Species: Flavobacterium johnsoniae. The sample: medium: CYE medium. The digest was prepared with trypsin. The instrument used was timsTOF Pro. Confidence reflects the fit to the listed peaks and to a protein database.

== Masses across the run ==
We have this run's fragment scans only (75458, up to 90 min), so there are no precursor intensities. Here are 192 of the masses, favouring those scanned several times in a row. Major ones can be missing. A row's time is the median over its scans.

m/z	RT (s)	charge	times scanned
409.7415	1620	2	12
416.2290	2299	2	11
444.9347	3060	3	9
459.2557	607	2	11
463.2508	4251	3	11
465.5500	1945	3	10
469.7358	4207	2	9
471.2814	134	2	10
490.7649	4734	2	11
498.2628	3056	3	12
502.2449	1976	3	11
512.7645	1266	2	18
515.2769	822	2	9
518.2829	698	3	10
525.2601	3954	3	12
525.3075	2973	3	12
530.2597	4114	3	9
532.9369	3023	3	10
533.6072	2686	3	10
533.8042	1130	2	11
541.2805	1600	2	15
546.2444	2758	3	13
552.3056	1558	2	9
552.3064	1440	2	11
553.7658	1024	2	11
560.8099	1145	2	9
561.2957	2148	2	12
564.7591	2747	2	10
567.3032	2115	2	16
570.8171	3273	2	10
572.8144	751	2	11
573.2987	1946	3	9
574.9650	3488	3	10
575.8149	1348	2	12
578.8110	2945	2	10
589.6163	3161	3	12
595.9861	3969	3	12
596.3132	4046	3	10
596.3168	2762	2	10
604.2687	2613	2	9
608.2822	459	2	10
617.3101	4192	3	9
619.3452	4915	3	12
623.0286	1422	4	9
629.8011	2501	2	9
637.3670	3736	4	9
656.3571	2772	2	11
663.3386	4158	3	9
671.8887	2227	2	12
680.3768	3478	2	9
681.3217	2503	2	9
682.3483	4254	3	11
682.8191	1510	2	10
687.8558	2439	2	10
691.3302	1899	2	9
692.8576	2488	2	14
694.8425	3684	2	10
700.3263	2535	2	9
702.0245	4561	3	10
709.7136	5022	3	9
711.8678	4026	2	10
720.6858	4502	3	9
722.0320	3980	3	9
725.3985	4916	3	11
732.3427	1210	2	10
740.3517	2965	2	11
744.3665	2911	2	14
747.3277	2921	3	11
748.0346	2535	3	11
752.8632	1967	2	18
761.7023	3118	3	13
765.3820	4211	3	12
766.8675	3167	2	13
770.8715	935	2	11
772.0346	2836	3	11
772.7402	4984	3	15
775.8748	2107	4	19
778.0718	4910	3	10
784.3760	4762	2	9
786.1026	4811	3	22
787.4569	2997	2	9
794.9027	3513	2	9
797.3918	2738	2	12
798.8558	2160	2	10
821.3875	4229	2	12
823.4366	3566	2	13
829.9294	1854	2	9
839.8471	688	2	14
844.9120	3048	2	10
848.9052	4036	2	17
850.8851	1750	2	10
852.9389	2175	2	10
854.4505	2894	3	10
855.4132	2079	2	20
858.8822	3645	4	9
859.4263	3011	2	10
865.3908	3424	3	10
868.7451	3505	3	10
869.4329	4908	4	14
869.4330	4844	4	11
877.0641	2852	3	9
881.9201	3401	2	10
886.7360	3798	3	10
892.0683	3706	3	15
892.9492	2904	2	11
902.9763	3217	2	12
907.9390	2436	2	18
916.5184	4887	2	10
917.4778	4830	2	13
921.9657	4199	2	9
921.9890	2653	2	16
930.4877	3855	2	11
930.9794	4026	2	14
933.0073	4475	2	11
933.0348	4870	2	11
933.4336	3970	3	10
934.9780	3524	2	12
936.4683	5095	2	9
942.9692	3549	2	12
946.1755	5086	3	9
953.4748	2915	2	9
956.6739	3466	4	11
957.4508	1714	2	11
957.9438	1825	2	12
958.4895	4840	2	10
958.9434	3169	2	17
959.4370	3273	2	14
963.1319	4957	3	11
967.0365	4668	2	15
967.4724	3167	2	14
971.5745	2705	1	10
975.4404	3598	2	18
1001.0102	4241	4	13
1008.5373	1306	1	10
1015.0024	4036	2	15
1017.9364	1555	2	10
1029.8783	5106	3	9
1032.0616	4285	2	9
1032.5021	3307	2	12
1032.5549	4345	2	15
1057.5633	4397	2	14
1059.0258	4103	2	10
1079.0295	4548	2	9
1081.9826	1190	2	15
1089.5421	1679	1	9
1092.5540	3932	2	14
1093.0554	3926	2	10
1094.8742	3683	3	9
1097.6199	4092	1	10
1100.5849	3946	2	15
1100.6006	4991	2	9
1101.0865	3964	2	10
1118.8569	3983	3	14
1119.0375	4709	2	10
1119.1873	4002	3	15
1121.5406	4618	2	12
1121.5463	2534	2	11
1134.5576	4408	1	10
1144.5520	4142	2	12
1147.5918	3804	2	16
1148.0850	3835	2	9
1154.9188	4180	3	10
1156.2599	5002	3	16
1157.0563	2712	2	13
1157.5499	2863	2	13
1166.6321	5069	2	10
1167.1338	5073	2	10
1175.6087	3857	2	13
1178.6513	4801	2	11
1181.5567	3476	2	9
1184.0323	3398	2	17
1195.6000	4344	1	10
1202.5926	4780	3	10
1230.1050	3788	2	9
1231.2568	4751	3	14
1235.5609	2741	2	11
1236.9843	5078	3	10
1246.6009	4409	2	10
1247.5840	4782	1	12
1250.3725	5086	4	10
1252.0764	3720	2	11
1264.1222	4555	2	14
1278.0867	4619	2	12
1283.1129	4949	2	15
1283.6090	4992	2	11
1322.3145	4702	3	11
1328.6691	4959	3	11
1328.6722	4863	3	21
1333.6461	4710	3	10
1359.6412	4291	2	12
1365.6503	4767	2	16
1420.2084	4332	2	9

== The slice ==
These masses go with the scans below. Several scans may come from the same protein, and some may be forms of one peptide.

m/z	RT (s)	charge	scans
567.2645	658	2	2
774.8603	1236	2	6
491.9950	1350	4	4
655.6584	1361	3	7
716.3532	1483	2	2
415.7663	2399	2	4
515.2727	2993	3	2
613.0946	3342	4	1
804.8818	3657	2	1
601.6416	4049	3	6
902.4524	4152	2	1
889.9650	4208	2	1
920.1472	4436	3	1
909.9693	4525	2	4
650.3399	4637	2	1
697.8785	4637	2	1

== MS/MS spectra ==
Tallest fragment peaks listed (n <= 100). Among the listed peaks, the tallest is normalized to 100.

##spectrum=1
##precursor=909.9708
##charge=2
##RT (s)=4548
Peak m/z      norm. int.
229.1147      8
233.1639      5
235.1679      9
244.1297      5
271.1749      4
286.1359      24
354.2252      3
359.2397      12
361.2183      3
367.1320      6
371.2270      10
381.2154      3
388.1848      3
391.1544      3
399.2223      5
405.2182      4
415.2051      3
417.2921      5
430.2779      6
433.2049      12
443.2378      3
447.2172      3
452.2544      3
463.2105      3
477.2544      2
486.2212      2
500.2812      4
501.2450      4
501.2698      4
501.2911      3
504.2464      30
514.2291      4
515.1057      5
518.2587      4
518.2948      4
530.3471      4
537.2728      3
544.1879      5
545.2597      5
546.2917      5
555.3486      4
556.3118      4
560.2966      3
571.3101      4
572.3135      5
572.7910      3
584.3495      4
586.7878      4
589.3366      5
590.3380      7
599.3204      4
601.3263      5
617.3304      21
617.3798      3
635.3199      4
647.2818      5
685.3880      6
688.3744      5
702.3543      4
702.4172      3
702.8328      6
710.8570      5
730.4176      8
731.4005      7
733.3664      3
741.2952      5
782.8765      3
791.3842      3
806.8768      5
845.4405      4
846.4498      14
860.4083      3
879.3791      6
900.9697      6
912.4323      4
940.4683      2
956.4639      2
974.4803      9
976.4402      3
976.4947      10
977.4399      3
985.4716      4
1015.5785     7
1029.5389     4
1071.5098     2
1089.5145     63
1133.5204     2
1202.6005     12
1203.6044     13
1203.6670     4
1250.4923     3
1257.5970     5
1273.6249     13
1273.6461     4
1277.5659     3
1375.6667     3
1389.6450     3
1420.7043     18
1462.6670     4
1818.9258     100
Proposed peptide: IDGIFALDENDSVAALR (firm, 99%)
Assigned peaks:
mz,ion
229.1147,b2
271.1749,y2-NH3
286.1359,b3
359.2397,y3
371.2270,a4
381.2154,b4-H2O
399.2223,b4
430.2779,y4
433.2049,DGIF internal
518.2948,a5
545.2597,y10²⁺
546.2917,b5
589.3366,a6
599.3204,b6-H2O
617.3304,b6
702.3543,y13-NH3²⁺
702.4172,a7
710.8570,y13²⁺
730.4176,b7
731.4005,y7
845.4405,b8
900.9697,parent-H2O²⁺
956.4639,b9-H2O
974.4803,b9
1071.5098,b10-NH3
1089.5145,y10
1202.6005,y11
1203.6044,y11 isotope
1273.6461,y12
1389.6450,b13
1420.7043,y13
1818.9258,parent

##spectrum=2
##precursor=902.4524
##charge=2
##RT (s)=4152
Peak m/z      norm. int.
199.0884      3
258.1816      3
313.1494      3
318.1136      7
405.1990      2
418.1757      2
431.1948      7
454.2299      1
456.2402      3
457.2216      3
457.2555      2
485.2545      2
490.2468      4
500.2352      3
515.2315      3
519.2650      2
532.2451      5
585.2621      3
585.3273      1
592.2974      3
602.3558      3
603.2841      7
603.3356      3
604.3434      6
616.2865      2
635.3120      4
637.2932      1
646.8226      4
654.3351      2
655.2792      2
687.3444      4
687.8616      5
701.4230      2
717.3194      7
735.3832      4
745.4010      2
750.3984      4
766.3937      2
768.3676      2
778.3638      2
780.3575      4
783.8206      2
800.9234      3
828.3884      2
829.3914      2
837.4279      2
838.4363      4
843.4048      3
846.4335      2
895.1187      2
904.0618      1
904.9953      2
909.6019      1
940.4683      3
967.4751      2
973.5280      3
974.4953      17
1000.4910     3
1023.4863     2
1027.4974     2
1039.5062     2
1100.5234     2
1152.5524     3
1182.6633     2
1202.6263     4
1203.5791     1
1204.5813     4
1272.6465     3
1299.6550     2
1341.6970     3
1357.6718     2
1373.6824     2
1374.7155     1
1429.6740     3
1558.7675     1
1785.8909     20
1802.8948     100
Proposed peptide: MGELTANLHAYIDQ(deam)VK (good, 95%)
Assigned peaks:
mz,ion
318.1136,b3
431.1948,b4
490.2468,y4
532.2451,b5
585.2621,b6-H2O
585.3273,y5-H2O
592.2974,y10-H2O²⁺
603.2841,b6
603.3356,y5
687.3444,y12²⁺
717.3194,b7
735.3832,y13-NH3²⁺
766.3937,y6
829.3914,b15²⁺
837.4279,y7
967.4751,b9
974.4953,y8
1272.6465,y11
1373.6824,y12
1429.6740,b13

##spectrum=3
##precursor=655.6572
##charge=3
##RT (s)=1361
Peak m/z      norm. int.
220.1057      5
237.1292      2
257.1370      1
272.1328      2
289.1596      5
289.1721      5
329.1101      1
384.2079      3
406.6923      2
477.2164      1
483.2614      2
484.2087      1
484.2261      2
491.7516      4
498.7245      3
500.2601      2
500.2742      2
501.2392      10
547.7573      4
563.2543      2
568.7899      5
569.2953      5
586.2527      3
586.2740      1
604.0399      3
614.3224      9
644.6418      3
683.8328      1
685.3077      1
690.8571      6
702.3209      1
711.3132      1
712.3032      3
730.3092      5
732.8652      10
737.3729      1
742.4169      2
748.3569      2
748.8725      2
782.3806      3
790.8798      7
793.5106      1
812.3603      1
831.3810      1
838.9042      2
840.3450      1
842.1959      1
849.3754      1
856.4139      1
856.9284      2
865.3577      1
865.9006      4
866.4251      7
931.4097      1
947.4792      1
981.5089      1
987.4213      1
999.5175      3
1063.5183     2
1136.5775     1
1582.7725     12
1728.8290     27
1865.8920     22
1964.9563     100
Proposed peptide: VHFSDGSVHQEKLPDNR (firm, 99%)
Assigned peaks:
mz,ion
272.1328,y2-NH3
289.1596,y2
384.2079,b3
484.2087,y4-NH3
491.7516,y8-NH3²⁺
500.2601,y8²⁺
501.2392,y4
547.7573,b10²⁺
568.7899,y9²⁺
569.2953,y9²⁺ isotope
586.2527,b5
614.3224,y5
702.3209,a7
712.3032,b7-H2O
730.3092,b7
732.8652,b13²⁺
742.4169,y6
782.3806,y14-H2O²⁺
838.9042,b15²⁺
856.4139,y15-NH3²⁺
981.5089,y8-H2O
999.5175,y8
1136.5775,y9
1728.8290,y15
1865.8920,y16
1964.9563,parent

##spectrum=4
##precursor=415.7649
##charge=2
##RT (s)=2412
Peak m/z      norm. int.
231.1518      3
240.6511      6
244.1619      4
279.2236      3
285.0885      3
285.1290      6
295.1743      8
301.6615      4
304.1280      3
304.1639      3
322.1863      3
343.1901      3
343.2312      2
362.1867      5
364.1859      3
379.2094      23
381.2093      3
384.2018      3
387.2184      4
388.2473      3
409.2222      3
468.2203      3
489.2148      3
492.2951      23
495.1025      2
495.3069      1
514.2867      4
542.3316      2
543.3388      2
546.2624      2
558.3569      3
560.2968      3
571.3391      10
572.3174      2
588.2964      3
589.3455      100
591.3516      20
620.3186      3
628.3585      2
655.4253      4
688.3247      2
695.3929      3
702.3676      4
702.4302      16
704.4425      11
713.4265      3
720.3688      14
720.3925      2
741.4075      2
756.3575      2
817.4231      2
Proposed peptide: KLPLGFR (firm, 99%)
Assigned peaks:
mz,ion
295.1743,y5²⁺
322.1863,y2
362.1867,y3-NH3
379.2094,y3
492.2951,y4
572.3174,y5-NH3
589.3455,y5
702.4302,y6

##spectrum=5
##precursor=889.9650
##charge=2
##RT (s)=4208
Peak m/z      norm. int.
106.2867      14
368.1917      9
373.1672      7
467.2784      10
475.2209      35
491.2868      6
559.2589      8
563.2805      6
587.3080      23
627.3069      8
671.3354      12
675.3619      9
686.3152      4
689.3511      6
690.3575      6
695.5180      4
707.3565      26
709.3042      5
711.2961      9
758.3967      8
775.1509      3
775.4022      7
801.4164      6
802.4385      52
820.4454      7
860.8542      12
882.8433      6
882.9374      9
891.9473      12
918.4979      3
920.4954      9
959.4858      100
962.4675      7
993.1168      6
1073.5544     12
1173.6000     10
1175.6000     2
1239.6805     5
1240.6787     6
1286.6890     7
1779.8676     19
Proposed peptide: DYTLITLPSTSPANASK (good, 90%)
Assigned peaks:
mz,ion
373.1672,PSTS internal
475.2209,b4-H2O
491.2868,YTLI internal
587.3080,y6
689.3511,b6-H2O
707.3565,b6
775.4022,y8
802.4385,b7-H2O
820.4454,b7
959.4858,y10
1173.6000,y12
1286.6890,y13

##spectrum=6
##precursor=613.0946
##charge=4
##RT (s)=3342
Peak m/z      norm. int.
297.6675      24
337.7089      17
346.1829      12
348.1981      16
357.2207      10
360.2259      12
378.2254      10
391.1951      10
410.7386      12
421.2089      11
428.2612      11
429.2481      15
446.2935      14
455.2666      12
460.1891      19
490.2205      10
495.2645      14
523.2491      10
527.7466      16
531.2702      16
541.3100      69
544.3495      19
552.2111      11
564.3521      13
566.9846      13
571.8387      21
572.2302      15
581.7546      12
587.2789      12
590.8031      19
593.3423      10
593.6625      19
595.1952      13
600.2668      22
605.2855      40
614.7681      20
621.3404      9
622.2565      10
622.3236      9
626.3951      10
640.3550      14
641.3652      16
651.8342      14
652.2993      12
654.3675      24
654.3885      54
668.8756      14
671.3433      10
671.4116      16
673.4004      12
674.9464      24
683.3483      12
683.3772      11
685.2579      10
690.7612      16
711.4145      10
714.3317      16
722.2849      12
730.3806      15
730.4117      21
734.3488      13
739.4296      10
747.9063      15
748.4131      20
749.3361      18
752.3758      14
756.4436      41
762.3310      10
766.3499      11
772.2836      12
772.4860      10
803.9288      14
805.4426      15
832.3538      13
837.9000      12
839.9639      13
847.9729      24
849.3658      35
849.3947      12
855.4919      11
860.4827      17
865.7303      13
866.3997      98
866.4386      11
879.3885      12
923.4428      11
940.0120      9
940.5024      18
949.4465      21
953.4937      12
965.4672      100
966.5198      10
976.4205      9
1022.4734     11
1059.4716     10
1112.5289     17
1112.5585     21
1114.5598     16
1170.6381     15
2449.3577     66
Proposed peptide: RLSPSLTTVSQHGIEIGEVAAKR (firm, 99%)
Assigned peaks:
mz,ion
357.2207,b3
378.2254,b7²⁺
428.2612,y4-NH3
541.3100,b5
544.3495,y5
571.8387,y11²⁺
626.3951,a6
640.3550,y12²⁺
654.3675,b12²⁺
654.3885,b6
673.4004,y6
730.4117,y7
747.9063,y14²⁺
748.4131,y14²⁺ isotope
803.9288,b15²⁺
847.9729,y16²⁺
860.4827,b16²⁺
953.4937,b18²⁺
1170.6381,b11
2449.3577,parent
Probable co-eluting peptide: LFVNFNENTK/2 at m/z 613.32, with b3 360.2259, y5 605.2855, b5 621.3404, y7 866.3997, y8 965.4672, y9 1112.5289

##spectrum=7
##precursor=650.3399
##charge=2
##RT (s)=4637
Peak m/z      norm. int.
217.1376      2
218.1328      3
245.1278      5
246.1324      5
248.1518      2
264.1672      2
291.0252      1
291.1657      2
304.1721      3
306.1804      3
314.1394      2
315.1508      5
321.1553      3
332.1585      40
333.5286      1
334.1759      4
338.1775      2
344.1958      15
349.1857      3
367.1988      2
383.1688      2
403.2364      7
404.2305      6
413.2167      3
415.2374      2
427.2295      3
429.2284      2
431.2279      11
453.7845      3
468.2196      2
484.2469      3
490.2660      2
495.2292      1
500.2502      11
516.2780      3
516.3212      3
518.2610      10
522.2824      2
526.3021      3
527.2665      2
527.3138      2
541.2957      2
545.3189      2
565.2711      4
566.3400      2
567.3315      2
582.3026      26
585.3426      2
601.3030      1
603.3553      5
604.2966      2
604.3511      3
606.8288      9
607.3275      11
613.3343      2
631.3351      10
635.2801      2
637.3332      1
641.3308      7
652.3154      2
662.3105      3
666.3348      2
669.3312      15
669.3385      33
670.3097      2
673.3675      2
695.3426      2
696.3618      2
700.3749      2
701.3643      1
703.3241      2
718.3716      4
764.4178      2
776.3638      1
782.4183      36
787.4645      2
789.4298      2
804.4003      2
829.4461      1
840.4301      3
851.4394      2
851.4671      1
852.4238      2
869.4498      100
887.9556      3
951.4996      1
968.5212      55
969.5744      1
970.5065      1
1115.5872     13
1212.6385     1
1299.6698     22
Proposed peptide: SPFVSLSPFYR (firm, 99%)
Assigned peaks:
mz,ion
245.1278,PF internal
321.1553,y2-NH3
332.1585,b3
334.1759,FVS internal
338.1775,y2
344.1958,PFV internal
403.2364,a4
413.2167,b4-H2O
431.2279,b4
468.2196,y3-NH3
490.2660,a5
500.2502,b5-H2O
518.2610,b5
565.2711,y4-NH3
582.3026,y4
606.8288,y10²⁺
607.3275,y10²⁺ isotope
613.3343,b6-H2O
631.3351,b6
641.3308,parent-H2O²⁺
652.3154,y5-NH3
669.3385,y5
700.3749,b7-H2O
718.3716,b7
764.4178,y6-H2O
782.4183,y6
851.4394,y7-H2O
852.4238,y7-NH3
869.4498,y7
951.4996,y8-NH3
968.5212,y8
1115.5872,y9
1212.6385,y10
1299.6698,parent

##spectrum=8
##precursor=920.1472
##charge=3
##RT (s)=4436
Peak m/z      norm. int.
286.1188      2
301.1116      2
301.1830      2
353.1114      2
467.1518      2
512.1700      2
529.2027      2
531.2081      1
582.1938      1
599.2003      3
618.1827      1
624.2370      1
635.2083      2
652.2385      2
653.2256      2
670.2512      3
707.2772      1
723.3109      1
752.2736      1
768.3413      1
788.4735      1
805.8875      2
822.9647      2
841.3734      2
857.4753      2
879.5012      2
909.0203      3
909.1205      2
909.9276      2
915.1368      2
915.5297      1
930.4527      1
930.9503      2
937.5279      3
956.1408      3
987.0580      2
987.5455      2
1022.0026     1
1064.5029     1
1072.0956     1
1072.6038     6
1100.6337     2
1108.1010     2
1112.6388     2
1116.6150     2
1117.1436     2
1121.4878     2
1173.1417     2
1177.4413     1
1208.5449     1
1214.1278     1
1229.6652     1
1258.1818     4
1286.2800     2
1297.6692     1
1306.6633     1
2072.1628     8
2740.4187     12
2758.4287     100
Proposed peptide: QDGNNSAVTGGIGTEKLTDISNIINVK (good, 90%)
Assigned peaks:
mz,ion
301.1116,b3
512.1700,b5-NH3
529.2027,b5
599.2003,b6-NH3
670.2512,b7-NH3
768.3413,b8-H2O
822.9647,y15²⁺
879.5012,y16²⁺
987.0580,y19²⁺
1072.0956,y21²⁺
1116.6150,y10
1229.6652,y24²⁺
1258.1818,y25²⁺
1297.6692,b26-H2O²⁺
1306.6633,b26²⁺
2072.1628,y20
2758.4287,parent

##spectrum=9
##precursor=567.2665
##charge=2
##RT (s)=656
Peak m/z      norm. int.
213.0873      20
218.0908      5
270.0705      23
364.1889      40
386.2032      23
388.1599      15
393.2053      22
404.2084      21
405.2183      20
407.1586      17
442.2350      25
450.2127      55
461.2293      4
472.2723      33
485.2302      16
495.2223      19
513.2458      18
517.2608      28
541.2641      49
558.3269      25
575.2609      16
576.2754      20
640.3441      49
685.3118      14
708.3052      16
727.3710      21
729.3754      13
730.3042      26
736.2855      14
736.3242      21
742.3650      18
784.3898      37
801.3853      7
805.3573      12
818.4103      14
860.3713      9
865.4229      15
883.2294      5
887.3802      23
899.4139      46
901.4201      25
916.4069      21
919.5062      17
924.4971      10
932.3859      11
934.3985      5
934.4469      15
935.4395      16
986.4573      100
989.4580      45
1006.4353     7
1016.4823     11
Proposed peptide: FSDGSVHQEK (firm, 99%)
Assigned peaks:
mz,ion
364.1889,y6²⁺
386.2032,y3-H2O
404.2084,y3
407.1586,b4
450.2127,y8²⁺
541.2641,y4
640.3441,y5
727.3710,y6
730.3042,b7
784.3898,y7
899.4139,y8
986.4573,y9

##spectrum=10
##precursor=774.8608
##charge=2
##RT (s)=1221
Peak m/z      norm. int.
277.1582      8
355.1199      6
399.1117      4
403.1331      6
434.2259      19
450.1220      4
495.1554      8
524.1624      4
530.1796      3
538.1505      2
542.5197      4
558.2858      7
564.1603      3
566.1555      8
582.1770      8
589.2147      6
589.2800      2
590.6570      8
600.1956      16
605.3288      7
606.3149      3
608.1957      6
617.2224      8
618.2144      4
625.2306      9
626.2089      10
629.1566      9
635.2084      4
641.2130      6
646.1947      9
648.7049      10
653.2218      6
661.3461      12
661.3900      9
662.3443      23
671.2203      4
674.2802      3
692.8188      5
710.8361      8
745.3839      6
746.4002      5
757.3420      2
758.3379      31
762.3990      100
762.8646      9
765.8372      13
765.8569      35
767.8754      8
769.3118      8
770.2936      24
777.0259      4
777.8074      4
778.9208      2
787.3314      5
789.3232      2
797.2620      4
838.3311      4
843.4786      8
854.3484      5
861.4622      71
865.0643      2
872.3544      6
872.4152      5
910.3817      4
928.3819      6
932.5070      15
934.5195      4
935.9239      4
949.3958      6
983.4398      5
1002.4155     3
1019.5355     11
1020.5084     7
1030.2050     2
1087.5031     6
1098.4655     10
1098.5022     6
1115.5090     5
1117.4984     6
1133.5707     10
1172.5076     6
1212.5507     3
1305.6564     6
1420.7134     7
Proposed peptide: QDGN(deam)NSAVTGGIGTEK (good, 95%)
Assigned peaks:
mz,ion
399.1117,b4-NH3
434.2259,y4
530.1796,b5
558.2858,y12-H2O²⁺
600.1956,b6-NH3
617.2224,b6
661.3461,y7
671.2203,b7-NH3
710.8361,y15²⁺
745.3839,y8-NH3
762.3990,y8
765.8569,parent-H2O²⁺
769.3118,b8-H2O
770.2936,b8-NH3
787.3314,b8
861.4622,y9
928.3819,b10-NH3
932.5070,y10
1002.4155,b11
1019.5355,y11
1087.5031,a12
1098.4655,b12-NH3
1115.5090,b12
1133.5707,y12
1172.5076,b13

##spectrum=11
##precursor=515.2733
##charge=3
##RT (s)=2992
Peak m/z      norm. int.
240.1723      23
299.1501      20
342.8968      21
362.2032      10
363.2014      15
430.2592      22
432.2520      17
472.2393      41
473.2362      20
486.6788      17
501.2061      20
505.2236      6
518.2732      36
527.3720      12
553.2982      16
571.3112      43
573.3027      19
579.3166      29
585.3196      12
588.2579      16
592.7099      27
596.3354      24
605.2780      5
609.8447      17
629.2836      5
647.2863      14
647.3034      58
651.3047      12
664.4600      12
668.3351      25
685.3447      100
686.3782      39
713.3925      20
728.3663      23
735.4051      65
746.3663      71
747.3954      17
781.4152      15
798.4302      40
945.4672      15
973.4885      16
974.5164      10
Proposed peptide: KVDEVNLVSSYYK (firm, 99%)
Assigned peaks:
mz,ion
472.2393,b4
473.2362,y3
553.2982,b5-H2O
571.3112,b5
629.2836,y5-H2O
647.3034,y5
668.3351,b6-NH3
685.3447,b6
728.3663,y6-H2O
746.3663,y6
781.4152,b7-NH3
798.4302,b7
973.4885,y8

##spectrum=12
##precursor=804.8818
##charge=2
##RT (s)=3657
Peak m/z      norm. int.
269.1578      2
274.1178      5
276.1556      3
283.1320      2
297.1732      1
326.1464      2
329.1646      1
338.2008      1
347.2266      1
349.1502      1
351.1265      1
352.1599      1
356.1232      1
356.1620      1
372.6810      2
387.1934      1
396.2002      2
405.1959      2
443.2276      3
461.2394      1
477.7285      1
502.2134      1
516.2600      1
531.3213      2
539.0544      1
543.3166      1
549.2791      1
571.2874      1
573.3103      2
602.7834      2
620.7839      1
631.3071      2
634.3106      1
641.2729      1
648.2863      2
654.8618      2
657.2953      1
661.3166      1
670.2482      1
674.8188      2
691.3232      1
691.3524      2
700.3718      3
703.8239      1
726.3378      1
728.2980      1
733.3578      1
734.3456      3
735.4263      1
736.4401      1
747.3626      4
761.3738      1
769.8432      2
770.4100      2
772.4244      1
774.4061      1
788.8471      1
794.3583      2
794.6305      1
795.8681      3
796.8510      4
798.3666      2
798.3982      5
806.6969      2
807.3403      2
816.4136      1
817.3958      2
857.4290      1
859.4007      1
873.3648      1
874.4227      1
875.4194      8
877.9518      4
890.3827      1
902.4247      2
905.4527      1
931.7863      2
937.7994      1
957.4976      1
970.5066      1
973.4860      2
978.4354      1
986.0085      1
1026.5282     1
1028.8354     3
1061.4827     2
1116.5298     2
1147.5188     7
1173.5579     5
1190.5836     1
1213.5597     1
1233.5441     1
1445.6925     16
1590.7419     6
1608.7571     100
Proposed peptide: YPSLSWQVENEEK (firm, 99%)
Assigned peaks:
mz,ion
276.1556,y2
387.1934,y3-H2O
405.1959,y3
443.2276,b4-H2O
461.2394,b4
502.2134,y4-NH3
631.3071,y10²⁺
648.2863,y5
674.8188,y11²⁺
734.3456,b6
747.3626,y6
795.8681,parent-H2O²⁺
875.4194,y7
1061.4827,y8
1445.6925,y12
1608.7571,parent

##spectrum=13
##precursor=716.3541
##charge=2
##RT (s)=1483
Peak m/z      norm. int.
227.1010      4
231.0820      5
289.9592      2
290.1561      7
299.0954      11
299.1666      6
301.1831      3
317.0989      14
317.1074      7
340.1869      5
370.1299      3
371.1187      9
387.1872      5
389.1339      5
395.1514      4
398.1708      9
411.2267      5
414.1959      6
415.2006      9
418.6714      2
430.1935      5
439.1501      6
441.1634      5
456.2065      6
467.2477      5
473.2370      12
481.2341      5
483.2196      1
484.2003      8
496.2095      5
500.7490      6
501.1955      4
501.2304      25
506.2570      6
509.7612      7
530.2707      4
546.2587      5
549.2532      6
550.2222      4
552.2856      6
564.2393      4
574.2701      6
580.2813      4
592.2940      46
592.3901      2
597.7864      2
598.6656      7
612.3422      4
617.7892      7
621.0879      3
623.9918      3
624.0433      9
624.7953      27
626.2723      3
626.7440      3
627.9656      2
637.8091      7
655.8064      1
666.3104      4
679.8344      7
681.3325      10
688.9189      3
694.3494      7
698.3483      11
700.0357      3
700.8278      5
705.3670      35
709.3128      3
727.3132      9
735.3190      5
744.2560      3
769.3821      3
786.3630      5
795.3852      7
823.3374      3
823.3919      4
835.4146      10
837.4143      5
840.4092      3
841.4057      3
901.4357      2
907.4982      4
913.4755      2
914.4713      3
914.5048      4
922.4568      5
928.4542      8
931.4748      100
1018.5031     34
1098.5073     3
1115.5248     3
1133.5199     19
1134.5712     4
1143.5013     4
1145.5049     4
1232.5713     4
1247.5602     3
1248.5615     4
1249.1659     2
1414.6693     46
Proposed peptide: ALNDSPEISEQTK (firm, 99%)
Assigned peaks:
mz,ion
227.1010,PE internal
299.0954,NDS-H2O internal
299.1666,b3
317.1074,NDS internal
340.1869,PEI internal
414.1959,b4
430.1935,LNDS internal
473.2370,a5
483.2196,b5-H2O
484.2003,b5-NH3
500.7490,y9-H2O²⁺
501.2304,b5
509.7612,y9²⁺
580.2813,b6-H2O
592.2940,y5
705.3670,y6
709.3128,b7-H2O
727.3132,b7
823.3919,b8-NH3
840.4092,b8
841.4057,b8 isotope
913.4755,y8-H2O
931.4748,y8
1018.5031,y9
1115.5248,y10-H2O
1133.5199,y10
1247.5602,y11
1248.5615,y11 isotope

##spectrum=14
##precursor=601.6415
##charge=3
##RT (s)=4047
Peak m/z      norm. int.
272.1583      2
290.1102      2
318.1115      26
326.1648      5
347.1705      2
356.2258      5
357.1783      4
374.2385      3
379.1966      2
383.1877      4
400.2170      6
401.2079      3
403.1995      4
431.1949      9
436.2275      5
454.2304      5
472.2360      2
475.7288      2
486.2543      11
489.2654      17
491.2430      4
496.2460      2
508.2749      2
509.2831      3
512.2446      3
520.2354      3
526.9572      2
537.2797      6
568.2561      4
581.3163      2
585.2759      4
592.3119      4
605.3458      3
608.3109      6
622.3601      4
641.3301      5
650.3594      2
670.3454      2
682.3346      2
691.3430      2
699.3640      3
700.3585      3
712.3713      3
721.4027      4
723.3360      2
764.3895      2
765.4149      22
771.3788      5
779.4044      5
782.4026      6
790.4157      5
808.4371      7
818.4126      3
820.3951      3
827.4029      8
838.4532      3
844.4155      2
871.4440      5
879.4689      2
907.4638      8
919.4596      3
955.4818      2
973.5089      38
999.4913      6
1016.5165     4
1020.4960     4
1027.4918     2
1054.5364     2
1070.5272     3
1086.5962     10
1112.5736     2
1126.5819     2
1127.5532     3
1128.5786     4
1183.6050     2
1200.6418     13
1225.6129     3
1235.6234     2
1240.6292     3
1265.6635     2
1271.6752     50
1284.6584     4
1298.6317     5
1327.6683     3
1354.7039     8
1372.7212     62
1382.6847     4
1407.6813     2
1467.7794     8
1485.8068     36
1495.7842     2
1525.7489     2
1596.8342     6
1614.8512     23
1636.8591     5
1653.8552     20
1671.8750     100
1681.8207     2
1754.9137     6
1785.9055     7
Compared with scan 2, the neutral mass is about 0.99 Da lighter. Recurring here: that scan's b3 and b4. Moved by the same mass: that scan's y4 to 489.2654, y6 to 765.4149, y8 to 973.5089, y11 to 1271.6752, y12 to 1372.7212.
Proposed peptide: MGELTANLHAYIDQVK (firm, 99%)
Assigned peaks:
mz,ion
318.1115,b3
357.1783,IDQ internal
374.2385,y3
400.2170,LTAN internal
403.1995,a4
431.1949,b4
436.2275,ANLH internal
472.2360,y4-NH3
475.7288,b9-NH3²⁺
489.2654,y4
585.2759,b6-H2O
592.3119,y10-NH3²⁺
765.4149,y6
820.3951,b15-NH3²⁺
973.5089,y8
1020.4960,b10-H2O
1086.5962,y9
1183.6050,y10-NH3
1200.6418,y10
1271.6752,y11
1354.7039,y12-H2O
1372.7212,y12
1485.8068,y13
1596.8342,y14-H2O
1614.8512,y14
1653.8552,y15-H2O
1671.8750,y15

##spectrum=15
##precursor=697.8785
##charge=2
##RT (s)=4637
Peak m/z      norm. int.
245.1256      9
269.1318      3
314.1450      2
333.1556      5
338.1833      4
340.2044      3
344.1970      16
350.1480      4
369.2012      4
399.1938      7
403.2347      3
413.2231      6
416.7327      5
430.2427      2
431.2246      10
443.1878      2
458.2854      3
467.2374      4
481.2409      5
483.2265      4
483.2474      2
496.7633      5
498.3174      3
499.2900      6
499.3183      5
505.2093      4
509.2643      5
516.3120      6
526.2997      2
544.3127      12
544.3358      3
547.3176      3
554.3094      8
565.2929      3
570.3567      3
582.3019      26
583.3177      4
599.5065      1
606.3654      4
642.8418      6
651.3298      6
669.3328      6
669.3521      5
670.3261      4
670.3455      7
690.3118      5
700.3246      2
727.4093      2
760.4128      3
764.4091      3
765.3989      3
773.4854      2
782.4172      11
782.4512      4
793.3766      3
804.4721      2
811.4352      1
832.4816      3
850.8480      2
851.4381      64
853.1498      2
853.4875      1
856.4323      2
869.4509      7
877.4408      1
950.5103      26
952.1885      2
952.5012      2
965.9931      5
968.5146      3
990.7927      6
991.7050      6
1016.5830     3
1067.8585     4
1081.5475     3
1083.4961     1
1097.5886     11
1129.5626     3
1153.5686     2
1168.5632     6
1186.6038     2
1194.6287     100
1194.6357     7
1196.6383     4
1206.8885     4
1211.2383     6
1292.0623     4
Compared with scan 7, this peptide measures about 95.08 Da heavier. Recurring here: scan 7's y2, y4, y5 and y6.
Proposed peptide: LSPFVS(-h2o)LSPFYR (good, 85%)
Assigned peaks:
mz,ion
245.1256,PF internal
338.1833,y2
344.1970,PFV internal
431.2246,SPFV internal
467.2374,y3-H2O
526.2997,b5-H2O
544.3127,b5
582.3019,y4
651.3298,y5-H2O
669.3328,y5
764.4091,y6-H2O
765.3989,y6-NH3
782.4172,y6
851.4381,y7
950.5103,y8
1097.5886,y9
1194.6287,y10

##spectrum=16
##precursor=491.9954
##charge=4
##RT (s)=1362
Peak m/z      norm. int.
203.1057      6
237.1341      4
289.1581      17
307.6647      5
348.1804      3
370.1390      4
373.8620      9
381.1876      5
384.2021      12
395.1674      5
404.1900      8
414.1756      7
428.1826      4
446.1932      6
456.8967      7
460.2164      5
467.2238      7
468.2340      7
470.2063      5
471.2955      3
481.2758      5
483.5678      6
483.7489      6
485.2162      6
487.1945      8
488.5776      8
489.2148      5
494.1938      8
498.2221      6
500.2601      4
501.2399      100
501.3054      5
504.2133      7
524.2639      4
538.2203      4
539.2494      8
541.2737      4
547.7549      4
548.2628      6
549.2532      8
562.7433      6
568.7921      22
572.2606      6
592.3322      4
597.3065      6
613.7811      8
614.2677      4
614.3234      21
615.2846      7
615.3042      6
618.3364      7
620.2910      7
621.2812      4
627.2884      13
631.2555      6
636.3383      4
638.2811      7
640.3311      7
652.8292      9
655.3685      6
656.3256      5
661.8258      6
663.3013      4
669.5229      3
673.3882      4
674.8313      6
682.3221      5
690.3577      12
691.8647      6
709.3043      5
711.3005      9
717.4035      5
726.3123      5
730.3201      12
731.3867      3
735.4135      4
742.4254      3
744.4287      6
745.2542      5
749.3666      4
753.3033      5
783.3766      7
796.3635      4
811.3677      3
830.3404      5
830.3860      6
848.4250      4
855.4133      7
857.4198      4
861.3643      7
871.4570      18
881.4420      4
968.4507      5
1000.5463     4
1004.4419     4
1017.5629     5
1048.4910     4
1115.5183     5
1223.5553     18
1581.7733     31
Same neutral mass as scan 3, at another charge and at about the same time. Shared peaks include that scan's b7, b10²⁺, y2, y4, y5, y6, y8²⁺ and y9²⁺.
Proposed peptide: VHFSDGSVHQEKLPDNR (firm, 99%)
Assigned peaks:
mz,ion
237.1341,b2
289.1581,y2
307.6647,y5²⁺
381.1876,GSVH internal
384.2021,b3
395.1674,HQE internal
404.1900,y3
467.2238,y16⁴⁺
487.1945,HFSD internal
500.2601,y8²⁺
501.2399,y4
539.2494,b10-NH3²⁺
547.7549,b10²⁺
568.7921,y9²⁺
597.3065,y5-NH3
614.3234,y5
618.3364,y10²⁺
652.8292,y11-H2O²⁺
690.3577,y12²⁺
730.3201,b7
742.4254,y6
811.3677,b8-H2O
830.3860,b15-NH3²⁺
871.4570,y7
1223.5553,b11
1581.7733,y14

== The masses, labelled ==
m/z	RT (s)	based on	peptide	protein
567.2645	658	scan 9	FSDGSVHQEK	DUF3570 domain-containing protein (A0A1M5W928)
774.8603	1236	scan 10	QDGN(deam)NSAVTGGIGTEK	DUF3570 domain-containing protein (A0A1M5W928)
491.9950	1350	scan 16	VHFSDGSVHQEKLPDNR	DUF3570 domain-containing protein (A0A1M5W928)
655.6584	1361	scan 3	VHFSDGSVHQEKLPDNR	DUF3570 domain-containing protein (A0A1M5W928)
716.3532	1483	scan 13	ALNDSPEISEQTK	Transcriptional regulator, LacI family (A5FJH4)
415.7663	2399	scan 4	KLPLGFR	DUF3570 domain-containing protein (A0A1M5W928)
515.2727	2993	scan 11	KVDEVNLVSSYYK	DUF3570 domain-containing protein (A0A1M5W928)
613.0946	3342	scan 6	RLSPSLTTVSQHGIEIGEVAAKR	Transcriptional regulator, LacI family (A5FJH4)
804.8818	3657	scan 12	YPSLSWQVENEEK	DUF3570 domain-containing protein (A0A1M5W928)
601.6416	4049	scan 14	MGELTANLHAYIDQVK	DUF3570 domain-containing protein (A0A1M5W928)
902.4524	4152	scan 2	MGELTANLHAYIDQ(deam)VK	DUF3570 domain-containing protein (A0A1M5W928)
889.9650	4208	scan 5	DYTLITLPSTSPANASK	G/U mismatch-specific uracil-DNA glycosylase (A0A1M5QLF9)
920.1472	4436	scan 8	QDGNNSAVTGGIGTEKLTDISNIINVK	DUF3570 domain-containing protein (A0A1M5W928)
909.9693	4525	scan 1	IDGIFALDENDSVAALR	Transcriptional regulator, LacI family (A5FJH4)
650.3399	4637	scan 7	SPFVSLSPFYR	DUF3570 domain-containing protein (A0A1M5W928)
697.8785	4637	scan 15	LSPFVS(-h2o)LSPFYR	DUF3570 domain-containing protein (A0A1M5W928)

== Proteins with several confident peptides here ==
- Scans 1, 6 and 13: 3 peptides of Transcriptional regulator, LacI family (Fjoh_1615, A5FJH4). These scans cover residues 24-36, 243-259 and 286-308 of its 341 residues.
- Scans 2, 3, 4, 7, 8, 9, 10, 11, 12, 14, 15 and 16: 10 peptides of DUF3570 domain-containing protein (SAMN05444388_12510, A0A1M5W928). These scans cover residues 33-72, 118-130, 163-178, 237-253, 255-261 and 298-309 of its 392 residues.